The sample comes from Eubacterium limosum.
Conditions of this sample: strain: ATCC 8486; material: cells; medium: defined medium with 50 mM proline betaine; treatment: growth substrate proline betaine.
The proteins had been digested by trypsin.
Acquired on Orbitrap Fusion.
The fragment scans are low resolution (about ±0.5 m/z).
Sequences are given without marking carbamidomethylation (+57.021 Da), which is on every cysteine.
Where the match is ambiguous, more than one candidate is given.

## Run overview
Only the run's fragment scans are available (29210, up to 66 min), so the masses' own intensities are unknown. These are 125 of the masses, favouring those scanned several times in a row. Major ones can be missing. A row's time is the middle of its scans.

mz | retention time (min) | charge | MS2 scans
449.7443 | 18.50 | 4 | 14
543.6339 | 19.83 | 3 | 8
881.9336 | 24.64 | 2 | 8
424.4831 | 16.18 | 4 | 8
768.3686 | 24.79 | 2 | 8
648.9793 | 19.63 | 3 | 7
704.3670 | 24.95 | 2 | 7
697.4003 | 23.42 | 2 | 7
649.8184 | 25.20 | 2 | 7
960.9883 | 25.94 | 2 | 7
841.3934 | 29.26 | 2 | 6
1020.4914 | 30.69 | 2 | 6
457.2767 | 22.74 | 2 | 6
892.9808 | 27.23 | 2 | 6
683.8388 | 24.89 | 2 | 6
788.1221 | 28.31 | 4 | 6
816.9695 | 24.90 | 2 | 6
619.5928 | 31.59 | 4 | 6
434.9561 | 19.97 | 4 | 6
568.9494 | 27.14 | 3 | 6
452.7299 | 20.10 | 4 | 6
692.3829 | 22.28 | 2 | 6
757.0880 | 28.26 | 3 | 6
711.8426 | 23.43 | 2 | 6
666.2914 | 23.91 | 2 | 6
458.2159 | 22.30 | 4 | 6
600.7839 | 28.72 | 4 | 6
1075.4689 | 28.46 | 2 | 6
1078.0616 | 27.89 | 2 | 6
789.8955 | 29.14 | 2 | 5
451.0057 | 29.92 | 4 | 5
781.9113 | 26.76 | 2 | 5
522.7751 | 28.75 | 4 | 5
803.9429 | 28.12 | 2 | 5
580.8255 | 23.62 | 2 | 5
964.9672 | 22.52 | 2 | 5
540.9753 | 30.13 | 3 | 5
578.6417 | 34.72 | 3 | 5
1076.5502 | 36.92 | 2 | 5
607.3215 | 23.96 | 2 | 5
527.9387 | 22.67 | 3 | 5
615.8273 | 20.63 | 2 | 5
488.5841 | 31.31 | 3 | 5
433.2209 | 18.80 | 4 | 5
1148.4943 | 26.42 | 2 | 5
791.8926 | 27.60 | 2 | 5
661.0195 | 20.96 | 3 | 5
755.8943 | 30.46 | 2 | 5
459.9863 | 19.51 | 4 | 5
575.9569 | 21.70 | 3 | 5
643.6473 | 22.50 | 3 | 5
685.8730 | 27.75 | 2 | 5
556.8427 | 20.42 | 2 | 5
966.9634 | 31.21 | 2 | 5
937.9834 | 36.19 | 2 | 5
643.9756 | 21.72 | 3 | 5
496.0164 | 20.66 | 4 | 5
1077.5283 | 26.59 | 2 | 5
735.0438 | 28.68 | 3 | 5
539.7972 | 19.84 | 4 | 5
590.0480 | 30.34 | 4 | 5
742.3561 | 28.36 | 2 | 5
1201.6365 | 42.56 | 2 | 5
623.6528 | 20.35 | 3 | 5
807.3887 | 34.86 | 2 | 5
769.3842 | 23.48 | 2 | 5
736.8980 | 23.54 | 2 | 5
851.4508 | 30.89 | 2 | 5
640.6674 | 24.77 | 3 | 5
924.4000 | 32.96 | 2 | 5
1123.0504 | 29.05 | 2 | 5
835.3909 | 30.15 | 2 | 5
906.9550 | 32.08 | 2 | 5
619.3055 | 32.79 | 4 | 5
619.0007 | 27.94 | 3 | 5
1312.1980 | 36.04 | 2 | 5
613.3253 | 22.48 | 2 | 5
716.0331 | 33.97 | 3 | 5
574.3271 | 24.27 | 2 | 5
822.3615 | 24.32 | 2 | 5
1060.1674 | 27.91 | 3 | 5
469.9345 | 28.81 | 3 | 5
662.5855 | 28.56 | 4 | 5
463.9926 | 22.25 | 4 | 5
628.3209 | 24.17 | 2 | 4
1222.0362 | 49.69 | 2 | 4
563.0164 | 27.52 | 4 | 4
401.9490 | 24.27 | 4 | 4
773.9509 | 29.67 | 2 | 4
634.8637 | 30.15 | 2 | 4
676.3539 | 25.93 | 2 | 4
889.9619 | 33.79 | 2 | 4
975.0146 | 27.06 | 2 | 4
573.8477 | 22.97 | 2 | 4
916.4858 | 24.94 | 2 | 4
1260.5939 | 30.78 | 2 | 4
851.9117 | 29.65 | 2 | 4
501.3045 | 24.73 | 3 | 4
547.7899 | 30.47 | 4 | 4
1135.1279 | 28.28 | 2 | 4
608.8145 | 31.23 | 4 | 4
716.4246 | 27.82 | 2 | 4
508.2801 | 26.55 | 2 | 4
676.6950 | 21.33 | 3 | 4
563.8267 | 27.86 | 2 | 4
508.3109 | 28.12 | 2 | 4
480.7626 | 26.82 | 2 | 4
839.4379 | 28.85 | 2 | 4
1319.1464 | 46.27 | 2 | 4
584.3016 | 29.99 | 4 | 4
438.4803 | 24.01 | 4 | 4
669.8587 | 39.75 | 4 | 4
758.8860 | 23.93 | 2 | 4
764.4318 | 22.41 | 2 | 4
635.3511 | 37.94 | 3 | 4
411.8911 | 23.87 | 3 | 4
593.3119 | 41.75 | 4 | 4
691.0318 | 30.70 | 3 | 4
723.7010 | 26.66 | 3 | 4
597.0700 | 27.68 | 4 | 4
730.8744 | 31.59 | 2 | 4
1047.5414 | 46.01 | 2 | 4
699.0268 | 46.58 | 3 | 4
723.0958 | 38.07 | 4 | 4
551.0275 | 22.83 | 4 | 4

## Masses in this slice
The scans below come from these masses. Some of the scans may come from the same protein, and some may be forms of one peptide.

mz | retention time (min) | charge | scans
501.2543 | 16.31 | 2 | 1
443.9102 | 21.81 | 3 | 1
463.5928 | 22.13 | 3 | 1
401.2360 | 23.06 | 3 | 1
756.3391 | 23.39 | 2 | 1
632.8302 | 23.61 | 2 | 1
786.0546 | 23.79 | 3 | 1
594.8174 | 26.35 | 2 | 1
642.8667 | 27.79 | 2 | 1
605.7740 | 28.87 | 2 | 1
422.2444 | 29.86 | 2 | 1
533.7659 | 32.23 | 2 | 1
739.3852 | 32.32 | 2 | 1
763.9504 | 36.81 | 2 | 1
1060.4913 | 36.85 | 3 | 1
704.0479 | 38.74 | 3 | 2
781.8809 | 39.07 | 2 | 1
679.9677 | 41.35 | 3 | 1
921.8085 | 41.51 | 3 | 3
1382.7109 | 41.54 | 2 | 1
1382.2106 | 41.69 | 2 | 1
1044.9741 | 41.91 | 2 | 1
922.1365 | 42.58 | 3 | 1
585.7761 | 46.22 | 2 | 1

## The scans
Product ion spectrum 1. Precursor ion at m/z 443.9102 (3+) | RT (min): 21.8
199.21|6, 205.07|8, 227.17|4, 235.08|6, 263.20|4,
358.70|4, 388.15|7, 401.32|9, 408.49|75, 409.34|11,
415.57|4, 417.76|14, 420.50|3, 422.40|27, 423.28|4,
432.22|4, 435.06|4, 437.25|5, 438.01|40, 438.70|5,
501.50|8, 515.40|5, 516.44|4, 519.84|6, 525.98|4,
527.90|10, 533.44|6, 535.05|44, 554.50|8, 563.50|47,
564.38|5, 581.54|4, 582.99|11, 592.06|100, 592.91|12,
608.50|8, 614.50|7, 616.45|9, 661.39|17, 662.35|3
Match: FGASHSEIIIQK
Match confidence: firm, 99%
Protein: Carbamoyl-phosphate synthase large subunit (B2M23_10800, A0AAC9QUL6)
Annotation:
205.07,b2
358.70,b7++
388.15,y3
438.01,parent-H2O+++
501.50,y4
527.90,y9++
563.50,y10++
582.99,y11-H2O++
592.06,y11++
614.50,y5

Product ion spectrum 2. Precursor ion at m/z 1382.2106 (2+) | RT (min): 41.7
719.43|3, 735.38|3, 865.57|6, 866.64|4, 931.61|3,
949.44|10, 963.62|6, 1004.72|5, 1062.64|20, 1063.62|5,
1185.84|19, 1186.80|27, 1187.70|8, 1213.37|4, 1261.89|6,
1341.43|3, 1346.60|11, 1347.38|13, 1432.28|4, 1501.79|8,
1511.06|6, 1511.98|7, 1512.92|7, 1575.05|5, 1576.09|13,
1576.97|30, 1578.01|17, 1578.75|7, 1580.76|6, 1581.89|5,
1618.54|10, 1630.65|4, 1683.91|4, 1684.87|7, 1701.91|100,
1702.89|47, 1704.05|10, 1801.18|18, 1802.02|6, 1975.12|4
Match: IMDYVIDIVPNNDGSLTLSDLLGGTK
Match confidence: tentative, 60%
Protein: CooT family nickel-binding protein (B2M23_08420, A0A0U3EK72), if the peptide is right
Annotation:
735.38,b6
963.62,b8
1004.72,y10
1062.64,b9
1063.62,b9 13C
1186.80,y12-H2O
1187.70,y12-H2O 13C
1261.89,y13
1683.91,y17-H2O
1684.87,y17-NH3
1701.91,y17
1702.89,y17 13C
1801.18,y18
1802.02,y18 13C

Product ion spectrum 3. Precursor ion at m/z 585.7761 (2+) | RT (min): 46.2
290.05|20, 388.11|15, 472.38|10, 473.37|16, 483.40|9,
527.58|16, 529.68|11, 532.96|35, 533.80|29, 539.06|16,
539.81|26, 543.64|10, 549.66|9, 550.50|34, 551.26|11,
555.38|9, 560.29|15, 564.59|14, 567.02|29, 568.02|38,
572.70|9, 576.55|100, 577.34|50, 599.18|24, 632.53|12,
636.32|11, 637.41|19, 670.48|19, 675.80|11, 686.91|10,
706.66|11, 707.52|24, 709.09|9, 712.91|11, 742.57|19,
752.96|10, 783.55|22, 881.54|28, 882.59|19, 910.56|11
Match: CESSAYLVNK
Match confidence: firm, 99%
Protein: CooT family nickel-binding protein (B2M23_08420, A0A0U3EK72)
Annotation:
290.05,b2
473.37,y4
576.55,parent-H2O++
636.32,y5
707.52,y6
881.54,y8
882.59,y8 13C
910.56,b8

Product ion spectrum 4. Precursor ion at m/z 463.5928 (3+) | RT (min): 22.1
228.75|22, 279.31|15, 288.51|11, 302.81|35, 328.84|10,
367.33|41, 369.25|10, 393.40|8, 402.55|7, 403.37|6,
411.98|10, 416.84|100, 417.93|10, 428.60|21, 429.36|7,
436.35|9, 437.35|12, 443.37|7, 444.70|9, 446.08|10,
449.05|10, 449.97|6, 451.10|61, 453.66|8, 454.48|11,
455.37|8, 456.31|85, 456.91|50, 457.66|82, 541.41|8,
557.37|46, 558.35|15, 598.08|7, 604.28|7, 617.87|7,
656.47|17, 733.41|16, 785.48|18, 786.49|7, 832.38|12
Match: GHLQPAEVTPALR
Match confidence: firm, 99%
Protein: Carbamoyl-phosphate synthase large subunit (B2M23_10800, A0AAC9QUL6)
Annotation:
228.75,y4++
279.31,y5++
302.81,b6++
328.84,y6++
367.33,b7++
393.40,y7++
416.84,b8++
428.60,y8++
436.35,b4
444.70,y12+++
456.31,y4
457.66,parent-H2O+++
541.41,y10++
557.37,y5
558.35,y5 13C
598.08,y11++
604.28,b6
656.47,y6
733.41,b7
785.48,y7
786.49,y7 13C
832.38,b8

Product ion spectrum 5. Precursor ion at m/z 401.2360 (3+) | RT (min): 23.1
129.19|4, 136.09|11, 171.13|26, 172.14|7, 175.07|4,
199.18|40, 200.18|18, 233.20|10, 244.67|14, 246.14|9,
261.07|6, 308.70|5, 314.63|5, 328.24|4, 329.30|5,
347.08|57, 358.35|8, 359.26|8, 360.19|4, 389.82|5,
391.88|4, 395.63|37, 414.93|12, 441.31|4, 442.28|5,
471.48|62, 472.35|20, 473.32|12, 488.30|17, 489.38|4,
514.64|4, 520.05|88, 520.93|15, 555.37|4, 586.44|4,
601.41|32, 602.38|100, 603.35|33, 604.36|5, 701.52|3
Match: YPLIVKPTDR
Match confidence: firm, 99%
Protein: Carbamoyl-phosphate synthase large subunit (B2M23_10800, A0AAC9QUL6)
Annotation:
136.09,immonium Y
175.07,y1
233.20,a2
261.07,b2
347.08,y9+++
395.63,parent-H2O+++
414.93,y7++
471.48,y8++
488.30,y4
489.38,y4 13C
520.05,y9++
586.44,b5

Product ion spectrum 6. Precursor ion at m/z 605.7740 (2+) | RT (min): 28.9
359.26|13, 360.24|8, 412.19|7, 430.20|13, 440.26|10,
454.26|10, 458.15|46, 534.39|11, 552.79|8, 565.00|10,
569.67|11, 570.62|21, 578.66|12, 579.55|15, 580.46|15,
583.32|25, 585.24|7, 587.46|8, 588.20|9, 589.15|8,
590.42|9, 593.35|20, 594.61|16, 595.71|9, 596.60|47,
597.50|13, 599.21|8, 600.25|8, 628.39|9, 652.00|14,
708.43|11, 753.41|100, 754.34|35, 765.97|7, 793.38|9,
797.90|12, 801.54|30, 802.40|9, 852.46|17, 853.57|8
Match: N[+0.9840]GDAVGLECFK
Match confidence: fair, 65%
Protein: Glucokinase (B2M23_02045, A0AAC9W133), if the peptide is right
Annotation:
359.26,b4
430.20,a5
440.26,b5-H2O
454.26,y3
458.15,b5
583.32,y4
596.60,parent-H2O++
628.39,b7
753.41,y6
754.34,y6 13C
852.46,y7
853.57,y7 13C

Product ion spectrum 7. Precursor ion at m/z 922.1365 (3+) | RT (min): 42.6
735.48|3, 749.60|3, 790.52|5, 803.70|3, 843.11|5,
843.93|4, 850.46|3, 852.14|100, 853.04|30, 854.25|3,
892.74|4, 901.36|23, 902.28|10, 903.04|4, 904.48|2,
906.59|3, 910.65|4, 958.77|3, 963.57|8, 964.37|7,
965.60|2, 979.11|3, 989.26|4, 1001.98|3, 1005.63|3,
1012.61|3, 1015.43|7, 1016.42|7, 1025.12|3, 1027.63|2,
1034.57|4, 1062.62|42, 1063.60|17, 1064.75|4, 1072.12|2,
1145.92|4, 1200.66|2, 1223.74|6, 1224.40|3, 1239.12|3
Match: IMDYVIDIVPNN[+0.9840]DGSLTLSDLLGGTK
Match confidence: speculative, 35%
Competing matches: IMDYVIDIVPN[+0.9840]NDGSLTLSDLLGGTK - speculative, 30%
The doubt is over which residue is modified.
Protein: CooT family nickel-binding protein (B2M23_08420, A0A0U3EK72), if the peptide is right
Annotation, assuming the first:
735.48,b6
790.52,y8
850.46,b7
852.14,y17++
901.36,y18++
963.57,b8
1062.62,b9
1063.60,b9 13C
1072.12,y21++

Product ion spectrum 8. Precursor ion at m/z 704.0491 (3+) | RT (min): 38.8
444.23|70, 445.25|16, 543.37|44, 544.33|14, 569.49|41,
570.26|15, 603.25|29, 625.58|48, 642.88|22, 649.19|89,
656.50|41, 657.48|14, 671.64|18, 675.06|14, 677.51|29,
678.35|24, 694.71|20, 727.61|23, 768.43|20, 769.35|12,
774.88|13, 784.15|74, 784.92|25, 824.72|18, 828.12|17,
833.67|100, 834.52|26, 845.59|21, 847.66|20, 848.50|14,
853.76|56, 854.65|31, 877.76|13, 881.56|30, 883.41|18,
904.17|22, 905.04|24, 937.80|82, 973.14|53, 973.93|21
Match: not identified

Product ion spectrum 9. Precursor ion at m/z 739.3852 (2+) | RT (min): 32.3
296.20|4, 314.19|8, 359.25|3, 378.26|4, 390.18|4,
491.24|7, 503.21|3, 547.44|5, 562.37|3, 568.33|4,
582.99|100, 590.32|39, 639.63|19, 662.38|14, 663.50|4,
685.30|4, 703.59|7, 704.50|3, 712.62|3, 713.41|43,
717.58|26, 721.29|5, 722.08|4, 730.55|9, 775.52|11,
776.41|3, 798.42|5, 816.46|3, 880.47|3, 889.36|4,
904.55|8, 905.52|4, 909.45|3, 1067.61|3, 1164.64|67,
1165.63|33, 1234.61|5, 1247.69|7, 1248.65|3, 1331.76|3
Match: EALPYEIDGMVIK
Match confidence: firm, 99%
Protein: DNA ligase (ligA, A0ABT5UTA0)
Annotation:
296.20,b3-H2O
314.19,b3
359.25,y3
547.44,y5
582.99,y10++
639.63,y11++
662.38,y6
663.50,y6 13C
685.30,b6-H2O
730.55,parent-H2O++
775.52,y7
776.41,y7 13C
798.42,b7-H2O
816.46,b7
904.55,y8
905.52,y8 13C
1067.61,y9
1164.64,y10
1165.63,y10 13C

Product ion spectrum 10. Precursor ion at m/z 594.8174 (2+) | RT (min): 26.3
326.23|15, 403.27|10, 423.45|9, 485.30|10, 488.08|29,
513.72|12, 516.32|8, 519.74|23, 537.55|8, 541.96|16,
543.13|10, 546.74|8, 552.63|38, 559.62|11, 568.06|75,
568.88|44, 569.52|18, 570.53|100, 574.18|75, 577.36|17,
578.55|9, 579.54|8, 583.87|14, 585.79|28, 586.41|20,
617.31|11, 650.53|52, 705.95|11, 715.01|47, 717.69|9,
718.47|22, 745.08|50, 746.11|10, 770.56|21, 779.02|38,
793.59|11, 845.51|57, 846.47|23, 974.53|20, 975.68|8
Match: LTEPMTLEVR
Match confidence: firm, 99%
Protein: DNA ligase (ligA, A0ABT5UTA0)
Annotation:
326.23,b3-H2O
403.27,y3
423.45,y7++ or b4-H2O
488.08,y8++
516.32,y4
585.79,parent-H2O++
617.31,y5
845.51,y7
846.47,y7 13C
974.53,y8
975.68,y8 13C

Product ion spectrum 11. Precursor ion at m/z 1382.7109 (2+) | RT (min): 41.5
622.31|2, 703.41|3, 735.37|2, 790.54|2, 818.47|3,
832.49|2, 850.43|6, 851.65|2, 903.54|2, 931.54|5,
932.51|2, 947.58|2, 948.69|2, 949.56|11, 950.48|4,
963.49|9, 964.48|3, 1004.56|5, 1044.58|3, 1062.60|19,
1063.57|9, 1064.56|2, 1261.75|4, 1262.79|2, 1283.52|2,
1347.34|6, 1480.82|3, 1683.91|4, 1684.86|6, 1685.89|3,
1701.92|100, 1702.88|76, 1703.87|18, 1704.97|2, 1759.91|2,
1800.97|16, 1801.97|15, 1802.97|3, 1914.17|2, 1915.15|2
Match: IMDYVIDIVPNNDGSLTLSDLLGGTK picked at isotope +1
Match confidence: good, 90%
Protein: CooT family nickel-binding protein (B2M23_08420, A0A0U3EK72)
Annotation:
622.31,b5
703.41,y7
735.37,b6
790.54,y8
832.49,b7-H2O
850.43,b7
903.54,y9
963.49,b8
964.48,b8 13C
1004.56,y10
1044.58,b9-H2O
1062.60,b9
1063.57,b9 13C
1261.75,y13
1262.79,y13 13C
1683.91,y17-H2O
1684.86,y17-NH3
1685.89,y17-NH3 13C
1701.92,y17
1702.88,y17 13C
1759.91,b16
1800.97,y18
1801.97,y18 13C
1914.17,y19
1915.15,y19 13C

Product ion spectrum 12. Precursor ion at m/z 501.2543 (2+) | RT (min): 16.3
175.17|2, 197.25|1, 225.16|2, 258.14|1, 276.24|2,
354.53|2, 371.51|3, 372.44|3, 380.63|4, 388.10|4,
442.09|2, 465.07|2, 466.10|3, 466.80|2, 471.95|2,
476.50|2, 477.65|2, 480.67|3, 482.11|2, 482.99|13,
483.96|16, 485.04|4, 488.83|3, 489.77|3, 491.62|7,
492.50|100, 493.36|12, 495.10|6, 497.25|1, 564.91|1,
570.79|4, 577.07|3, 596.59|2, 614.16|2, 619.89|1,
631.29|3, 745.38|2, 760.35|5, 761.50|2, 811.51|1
Match: QIEENNVR
Match confidence: good, 95%
Protein: DNA ligase (ligA, A0ABT5UTA0)
Annotation:
380.63,y6++
388.10,y3
482.99,b4-NH3
492.50,parent-H2O++
614.16,b5
631.29,y5
760.35,y6
761.50,y6 13C

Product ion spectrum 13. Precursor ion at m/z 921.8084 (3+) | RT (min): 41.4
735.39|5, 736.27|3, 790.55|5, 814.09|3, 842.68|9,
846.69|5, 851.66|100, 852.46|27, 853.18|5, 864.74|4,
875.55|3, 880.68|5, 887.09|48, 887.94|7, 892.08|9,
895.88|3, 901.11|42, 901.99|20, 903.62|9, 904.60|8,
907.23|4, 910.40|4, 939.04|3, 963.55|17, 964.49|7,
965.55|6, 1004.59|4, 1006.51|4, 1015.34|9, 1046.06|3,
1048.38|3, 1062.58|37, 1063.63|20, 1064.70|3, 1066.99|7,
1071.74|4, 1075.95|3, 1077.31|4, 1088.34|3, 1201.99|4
Match: IMDYVIDIVPNNDGSLTLSDLLGGTK
Match confidence: good, 90%
Protein: CooT family nickel-binding protein (B2M23_08420, A0A0U3EK72)
Annotation:
735.39,b6
736.27,b6 13C
790.55,y8
842.68,y17-H2O++
851.66,y17++
892.08,y18-H2O++
901.11,y18++
903.62,y9
963.55,b8
964.49,b8 13C
1004.59,y10
1015.34,y20++
1062.58,b9
1063.63,b9 13C
1071.74,y21++

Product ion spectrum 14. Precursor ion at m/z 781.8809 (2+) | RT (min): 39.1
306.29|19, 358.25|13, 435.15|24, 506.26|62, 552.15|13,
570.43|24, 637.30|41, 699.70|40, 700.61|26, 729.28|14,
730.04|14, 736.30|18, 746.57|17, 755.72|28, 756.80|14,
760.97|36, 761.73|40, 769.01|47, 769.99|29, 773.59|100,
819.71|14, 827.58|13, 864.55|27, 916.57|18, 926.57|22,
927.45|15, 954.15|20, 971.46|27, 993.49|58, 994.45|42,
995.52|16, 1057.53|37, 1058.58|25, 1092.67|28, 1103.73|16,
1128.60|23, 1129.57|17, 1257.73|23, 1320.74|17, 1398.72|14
Match: IEDLVEQVMAEMR
Match confidence: firm, 99%
Protein: Glucokinase (B2M23_02045, A0AAC9W133)
Annotation:
306.29,y2
358.25,b3
435.15,y3
506.26,y4
570.43,b5
637.30,y5
699.70,b6
736.30,y6
827.58,b7
864.55,y7
926.57,b8
927.45,b8 13C
993.49,y8
994.45,y8 13C
1057.53,b9
1058.58,b9 13C
1092.67,y9
1128.60,b10
1129.57,b10 13C
1257.73,b11
1320.74,y11

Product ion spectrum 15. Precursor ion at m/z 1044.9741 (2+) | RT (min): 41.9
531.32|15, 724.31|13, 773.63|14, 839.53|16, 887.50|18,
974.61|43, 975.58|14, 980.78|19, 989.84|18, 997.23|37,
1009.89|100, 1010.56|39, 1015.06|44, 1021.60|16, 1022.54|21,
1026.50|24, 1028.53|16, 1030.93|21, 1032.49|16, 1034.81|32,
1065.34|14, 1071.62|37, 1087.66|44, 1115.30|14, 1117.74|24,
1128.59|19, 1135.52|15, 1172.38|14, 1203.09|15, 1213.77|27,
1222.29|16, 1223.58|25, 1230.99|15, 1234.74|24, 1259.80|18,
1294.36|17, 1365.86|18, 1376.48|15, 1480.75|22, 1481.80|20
Match: YGDCIDMFLSNLENLER
Match confidence: firm, 99%
Protein: DUF1638 domain-containing protein (B2M23_00230, A0AAC9QQW2)
Annotation:
531.32,y4
724.31,b6
773.63,y6
887.50,y7
974.61,y8
975.58,y8 13C
1087.66,y9
1234.74,y10
1365.86,y11
1480.75,y12
1481.80,y12 13C

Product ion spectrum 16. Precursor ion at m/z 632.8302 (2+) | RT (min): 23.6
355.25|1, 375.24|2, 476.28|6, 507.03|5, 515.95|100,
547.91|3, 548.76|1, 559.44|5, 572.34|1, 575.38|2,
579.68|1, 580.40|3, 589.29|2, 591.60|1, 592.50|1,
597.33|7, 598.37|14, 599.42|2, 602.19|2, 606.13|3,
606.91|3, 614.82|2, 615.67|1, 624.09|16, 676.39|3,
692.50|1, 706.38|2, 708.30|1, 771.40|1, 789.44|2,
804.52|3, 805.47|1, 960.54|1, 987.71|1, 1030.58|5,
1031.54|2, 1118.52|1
Match: FSPEQTVTTVR
Match confidence: firm, 99%
Protein: DNA ligase (ligA, A0ABT5UTA0)
Annotation:
375.24,y3
476.28,y4
507.03,y9-H2O++
515.95,y9++
559.44,y10++
589.29,b5
624.09,parent-H2O++
676.39,y6
789.44,b7
804.52,y7
805.47,y7 13C
1030.58,y9
1031.54,y9 13C

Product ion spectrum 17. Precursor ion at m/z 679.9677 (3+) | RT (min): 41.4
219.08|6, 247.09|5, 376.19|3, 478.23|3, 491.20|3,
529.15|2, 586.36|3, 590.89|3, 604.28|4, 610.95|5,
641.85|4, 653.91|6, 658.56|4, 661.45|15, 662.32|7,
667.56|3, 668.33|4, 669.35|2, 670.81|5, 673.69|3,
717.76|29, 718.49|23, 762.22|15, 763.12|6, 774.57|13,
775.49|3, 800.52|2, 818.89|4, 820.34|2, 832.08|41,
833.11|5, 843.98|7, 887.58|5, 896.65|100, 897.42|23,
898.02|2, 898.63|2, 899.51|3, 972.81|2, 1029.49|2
Match: DMEDIITYIEEMEHGGR
Match confidence: good, 90%
Protein: DNA ligase (ligA, A0ABT5UTA0)
Annotation:
219.08,a2
247.09,b2
376.19,b3
491.20,b4
604.28,b5
610.95,y10++
661.45,y11++
717.76,y12++
774.57,y13++
832.08,y14++
896.65,y15++

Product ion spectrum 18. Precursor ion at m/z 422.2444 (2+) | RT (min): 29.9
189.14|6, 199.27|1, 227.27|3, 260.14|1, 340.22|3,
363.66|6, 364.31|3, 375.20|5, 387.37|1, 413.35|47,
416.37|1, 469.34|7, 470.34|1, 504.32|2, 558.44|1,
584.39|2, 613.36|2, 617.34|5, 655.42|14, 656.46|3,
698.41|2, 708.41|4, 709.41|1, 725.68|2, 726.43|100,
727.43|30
Match: ILIEDAAV
Match confidence: firm, 99%
Protein: CooT family nickel-binding protein (B2M23_08420, A0A0U3EK72)
Annotation:
189.14,y2
227.27,b2
340.22,b3
375.20,y4
413.35,parent-H2O++
469.34,b4
470.34,b4 13C
504.32,y5
584.39,b5
617.34,y6
655.42,b6
656.46,b6 13C
708.41,b7-H2O
726.43,b7
727.43,b7 13C

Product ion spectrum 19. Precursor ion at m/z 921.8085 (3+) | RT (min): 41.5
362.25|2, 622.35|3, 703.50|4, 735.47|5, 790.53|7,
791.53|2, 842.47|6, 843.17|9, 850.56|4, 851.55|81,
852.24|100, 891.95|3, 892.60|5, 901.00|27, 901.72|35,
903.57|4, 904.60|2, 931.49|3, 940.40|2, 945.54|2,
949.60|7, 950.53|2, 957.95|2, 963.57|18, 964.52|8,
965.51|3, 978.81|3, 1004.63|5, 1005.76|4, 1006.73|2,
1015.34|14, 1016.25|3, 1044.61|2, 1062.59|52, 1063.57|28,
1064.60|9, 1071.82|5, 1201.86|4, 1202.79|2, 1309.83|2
Same precursor as scan 13 and at about the same time. Recurring here: scan 13's b9, y8, y9, y10, y17++, y18++, y20++ and y21++.
Match: IMDYVIDIVPNNDGSLTLSDLLGGTK
Match confidence: good, 90%
Protein: CooT family nickel-binding protein (B2M23_08420, A0A0U3EK72)
Annotation:
362.25,y4
622.35,b5
703.50,y7
735.47,b6
790.53,y8
791.53,y8 13C
842.47,y17-H2O++
843.17,y17-NH3++
850.56,b7
851.55,y17++
901.00,y18++
903.57,y9
904.60,y9 13C
945.54,b8-H2O
963.57,b8
964.52,b8 13C
1004.63,y10
1005.76,y10 13C
1015.34,y20++
1044.61,b9-H2O
1062.59,b9
1063.57,b9 13C
1071.82,y21++
1201.86,b22++

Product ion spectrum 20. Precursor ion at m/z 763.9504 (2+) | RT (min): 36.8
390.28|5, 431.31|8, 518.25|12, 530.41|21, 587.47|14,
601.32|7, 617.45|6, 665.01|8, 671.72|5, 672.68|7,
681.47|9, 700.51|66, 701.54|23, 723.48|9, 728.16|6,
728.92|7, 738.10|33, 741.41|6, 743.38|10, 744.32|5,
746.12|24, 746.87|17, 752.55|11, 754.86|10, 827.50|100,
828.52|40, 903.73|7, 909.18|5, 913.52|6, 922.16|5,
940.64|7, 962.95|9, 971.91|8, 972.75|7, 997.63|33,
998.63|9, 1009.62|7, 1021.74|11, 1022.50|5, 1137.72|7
Match: VVFALGIPLVGAN[+0.9840]GAK
Match confidence: good, 85%
Protein: DNA ligase (ligA, A0ABT5UTA0)
Annotation:
390.28,y4
518.25,y6
530.41,b5
587.47,b6
617.45,y7
665.01,y14++
700.51,b7
701.54,b7 13C
754.86,parent-H2O++
827.50,y9
828.52,y9 13C
940.64,y10
997.63,y11
998.63,y11 13C
1009.62,b10
1137.72,b12

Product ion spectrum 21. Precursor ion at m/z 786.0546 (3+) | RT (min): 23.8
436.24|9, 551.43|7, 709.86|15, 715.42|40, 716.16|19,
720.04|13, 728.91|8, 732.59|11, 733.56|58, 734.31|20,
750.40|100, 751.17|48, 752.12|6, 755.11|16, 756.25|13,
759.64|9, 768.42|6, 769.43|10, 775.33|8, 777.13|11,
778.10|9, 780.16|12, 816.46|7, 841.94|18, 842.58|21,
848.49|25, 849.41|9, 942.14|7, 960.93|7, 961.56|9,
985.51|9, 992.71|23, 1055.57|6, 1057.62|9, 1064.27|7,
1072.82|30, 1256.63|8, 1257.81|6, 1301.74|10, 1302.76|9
Match: IVCTSLPEKLDDHPVTDSSSR
Match confidence: firm, 99%
Protein: Carbamoyl-phosphate synthase large subunit (B2M23_10800, A0AAC9QUL6)
Annotation:
436.24,y4
715.42,y19+++
720.04,y13-H2O++
728.91,y13++
755.11,b13++
780.16,parent-H2O+++
841.94,y15++
848.49,y8
849.41,y8 13C
942.14,y17++
960.93,b17++
985.51,y9
992.71,y18++
1072.82,y19++
1256.63,b11
1257.81,b11 13C

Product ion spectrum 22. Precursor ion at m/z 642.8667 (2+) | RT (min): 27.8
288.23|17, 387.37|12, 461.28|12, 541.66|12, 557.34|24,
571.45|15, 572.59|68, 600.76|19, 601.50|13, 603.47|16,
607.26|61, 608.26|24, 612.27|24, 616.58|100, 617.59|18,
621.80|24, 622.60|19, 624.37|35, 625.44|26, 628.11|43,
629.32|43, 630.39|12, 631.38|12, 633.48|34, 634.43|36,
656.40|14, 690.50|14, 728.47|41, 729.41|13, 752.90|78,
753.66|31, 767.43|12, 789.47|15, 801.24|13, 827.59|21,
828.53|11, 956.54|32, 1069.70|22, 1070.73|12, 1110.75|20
Match: SQIEVVNQVLR
Match confidence: firm, 99%
Protein: GTPase HflX (hflX, A0AAC9W4F2)
Annotation:
288.23,y2
387.37,y3
557.34,b5
633.48,parent-H2O++
656.40,b6
728.47,y6
729.41,y6 13C
827.59,y7
828.53,y7 13C
956.54,y8
1069.70,y9
1070.73,y9 13C
1110.75,b10

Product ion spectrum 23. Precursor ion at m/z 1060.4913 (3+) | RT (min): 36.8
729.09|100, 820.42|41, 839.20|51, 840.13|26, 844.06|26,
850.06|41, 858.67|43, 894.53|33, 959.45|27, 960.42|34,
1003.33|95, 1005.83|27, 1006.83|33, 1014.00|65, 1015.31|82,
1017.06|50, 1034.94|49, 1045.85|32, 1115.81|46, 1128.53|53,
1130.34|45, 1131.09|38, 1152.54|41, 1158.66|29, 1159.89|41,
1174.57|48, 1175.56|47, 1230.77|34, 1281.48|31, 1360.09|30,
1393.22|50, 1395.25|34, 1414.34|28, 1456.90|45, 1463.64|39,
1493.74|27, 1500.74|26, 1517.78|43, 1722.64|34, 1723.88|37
Match: IEEGCETEILSMAGSDPEAVNAEMVINAAK picked at isotope +1
Match confidence: good, 90%
Protein: Glucokinase (B2M23_02045, A0AAC9W133)
Annotation:
729.09,y14++
858.67,y17++
959.45,y19++
1003.33,y20++
1152.54,b22++
1159.89,y11
1174.57,b10
1230.77,y12
1360.09,y13
1456.90,y14
1463.64,b13
1722.64,b16

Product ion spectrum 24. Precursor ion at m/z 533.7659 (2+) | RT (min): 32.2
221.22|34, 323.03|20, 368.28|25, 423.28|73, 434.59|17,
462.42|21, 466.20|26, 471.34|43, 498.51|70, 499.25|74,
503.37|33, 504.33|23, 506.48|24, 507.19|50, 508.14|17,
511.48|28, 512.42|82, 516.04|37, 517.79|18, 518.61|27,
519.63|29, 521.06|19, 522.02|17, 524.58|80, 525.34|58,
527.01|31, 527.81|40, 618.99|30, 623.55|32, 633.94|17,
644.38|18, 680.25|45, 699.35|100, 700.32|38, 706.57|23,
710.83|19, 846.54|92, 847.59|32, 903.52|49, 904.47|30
Match: YGFYIFEK
Match confidence: firm, 98%
Protein: Carbamoyl-phosphate synthase large subunit (B2M23_10800, A0AAC9QUL6)
Annotation:
221.22,b2
368.28,b3
423.28,y3
524.58,parent-H2O++
644.38,b5
699.35,y5
700.32,y5 13C
846.54,y6
847.59,y6 13C
903.52,y7
904.47,y7 13C

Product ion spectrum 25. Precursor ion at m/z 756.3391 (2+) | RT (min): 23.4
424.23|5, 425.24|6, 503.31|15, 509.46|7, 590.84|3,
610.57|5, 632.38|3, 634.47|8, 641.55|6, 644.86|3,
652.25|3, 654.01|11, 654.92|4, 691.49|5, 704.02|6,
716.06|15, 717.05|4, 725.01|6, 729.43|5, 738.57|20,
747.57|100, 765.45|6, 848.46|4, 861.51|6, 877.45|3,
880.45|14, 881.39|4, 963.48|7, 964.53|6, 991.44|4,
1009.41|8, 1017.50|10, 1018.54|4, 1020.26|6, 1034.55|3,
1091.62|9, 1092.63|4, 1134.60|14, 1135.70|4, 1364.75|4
Match: ETTYHDFDGASLR
Match confidence: firm, 99%
Protein: DUF1638 domain-containing protein (B2M23_00230, A0AAC9QQW2)
Annotation:
503.31,y5
509.46,y9++
590.84,y10++
632.38,b5
641.55,y11++
729.43,b6-H2O
747.57,parent-H2O++
765.45,y7
880.45,y8
881.39,y8 13C
991.44,b8-H2O
1009.41,b8
1017.50,y9
1018.54,y9 13C
1364.75,y12-H2O

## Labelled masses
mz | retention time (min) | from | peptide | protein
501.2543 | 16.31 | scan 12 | QIEENNVR | ligA
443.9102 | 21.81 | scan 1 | FGASHSEIIIQK | Carbamoyl-phosphate synthase large subunit (A0AAC9QUL6)
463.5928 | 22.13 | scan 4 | GHLQPAEVTPALR | Carbamoyl-phosphate synthase large subunit (A0AAC9QUL6)
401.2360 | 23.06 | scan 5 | YPLIVKPTDR | Carbamoyl-phosphate synthase large subunit (A0AAC9QUL6)
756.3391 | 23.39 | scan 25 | ETTYHDFDGASLR | DUF1638 domain-containing protein (A0AAC9QQW2)
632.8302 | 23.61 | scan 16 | FSPEQTVTTVR | ligA
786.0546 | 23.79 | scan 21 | IVCTSLPEKLDDHPVTDSSSR | Carbamoyl-phosphate synthase large subunit (A0AAC9QUL6)
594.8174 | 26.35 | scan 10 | LTEPMTLEVR | ligA
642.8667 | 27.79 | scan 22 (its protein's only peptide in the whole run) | SQIEVVNQVLR | hflX (rests on one peptide)
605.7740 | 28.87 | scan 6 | N[+0.9840]GDAVGLECFK (uncertain) | Glucokinase (A0AAC9W133), if the peptide is right
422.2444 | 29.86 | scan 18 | ILIEDAAV | CooT family nickel-binding protein (A0A0U3EK72)
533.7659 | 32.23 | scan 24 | YGFYIFEK | Carbamoyl-phosphate synthase large subunit (A0AAC9QUL6)
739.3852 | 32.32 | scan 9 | EALPYEIDGMVIK | ligA
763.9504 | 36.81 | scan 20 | VVFALGIPLVGAN[+0.9840]GAK | ligA
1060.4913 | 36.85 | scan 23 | IEEGCETEILSMAGSDPEAVNAEMVINAAK picked at isotope +1 | Glucokinase (A0AAC9W133)
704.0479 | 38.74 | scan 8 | unlabelled | -
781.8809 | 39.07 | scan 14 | IEDLVEQVMAEMR | Glucokinase (A0AAC9W133)
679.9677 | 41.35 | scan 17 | DMEDIITYIEEMEHGGR | ligA
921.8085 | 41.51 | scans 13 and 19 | IMDYVIDIVPNNDGSLTLSDLLGGTK | CooT family nickel-binding protein (A0A0U3EK72)
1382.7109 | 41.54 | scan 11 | IMDYVIDIVPNNDGSLTLSDLLGGTK picked at isotope +1 | CooT family nickel-binding protein (A0A0U3EK72)
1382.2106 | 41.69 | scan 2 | IMDYVIDIVPNNDGSLTLSDLLGGTK (uncertain) | CooT family nickel-binding protein (A0A0U3EK72), if the peptide is right
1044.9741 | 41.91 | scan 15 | YGDCIDMFLSNLENLER | DUF1638 domain-containing protein (A0AAC9QQW2)
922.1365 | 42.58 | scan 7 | IMDYVIDIVPNN[+0.9840]DGSLTLSDLLGGTK (only a guess) | CooT family nickel-binding protein (A0A0U3EK72), if the peptide is right
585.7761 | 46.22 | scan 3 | CESSAYLVNK | CooT family nickel-binding protein (A0A0U3EK72)

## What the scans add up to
- Scans 1, 4, 5, 21 and 24: 5 peptides of Carbamoyl-phosphate synthase large subunit (B2M23_10800, A0AAC9QUL6). These scans cover residues 137-146, 219-231, 249-260 and 340-368 of its 376 residues.
- Scans 3, 11, 13, 18 and 19: 3 peptides of CooT family nickel-binding protein (B2M23_08420, A0A0U3EK72). These scans cover residues 2-11, 18-43 and 59-66 of its 66 residues. Scans 2 and 7 may belong here too.
- Scans 9, 10, 12, 16, 17 and 20: 6 peptides of DNA ligase (ligA, A0ABT5UTA0). These scans cover residues 18-25, 160-169, 258-287, 312-322 and 509-524 of its 666 residues.
- Scans 14 and 23: 2 peptides of Glucokinase (B2M23_02045, A0AAC9W133). These scans cover residues 44-56 and 195-224 of its 315 residues. Scan 6 may belong here too.
- Scans 15 and 25: 2 peptides of DUF1638 domain-containing protein (B2M23_00230, A0AAC9QQW2). These scans cover residues 87-103 and 211-223 of its 226 residues.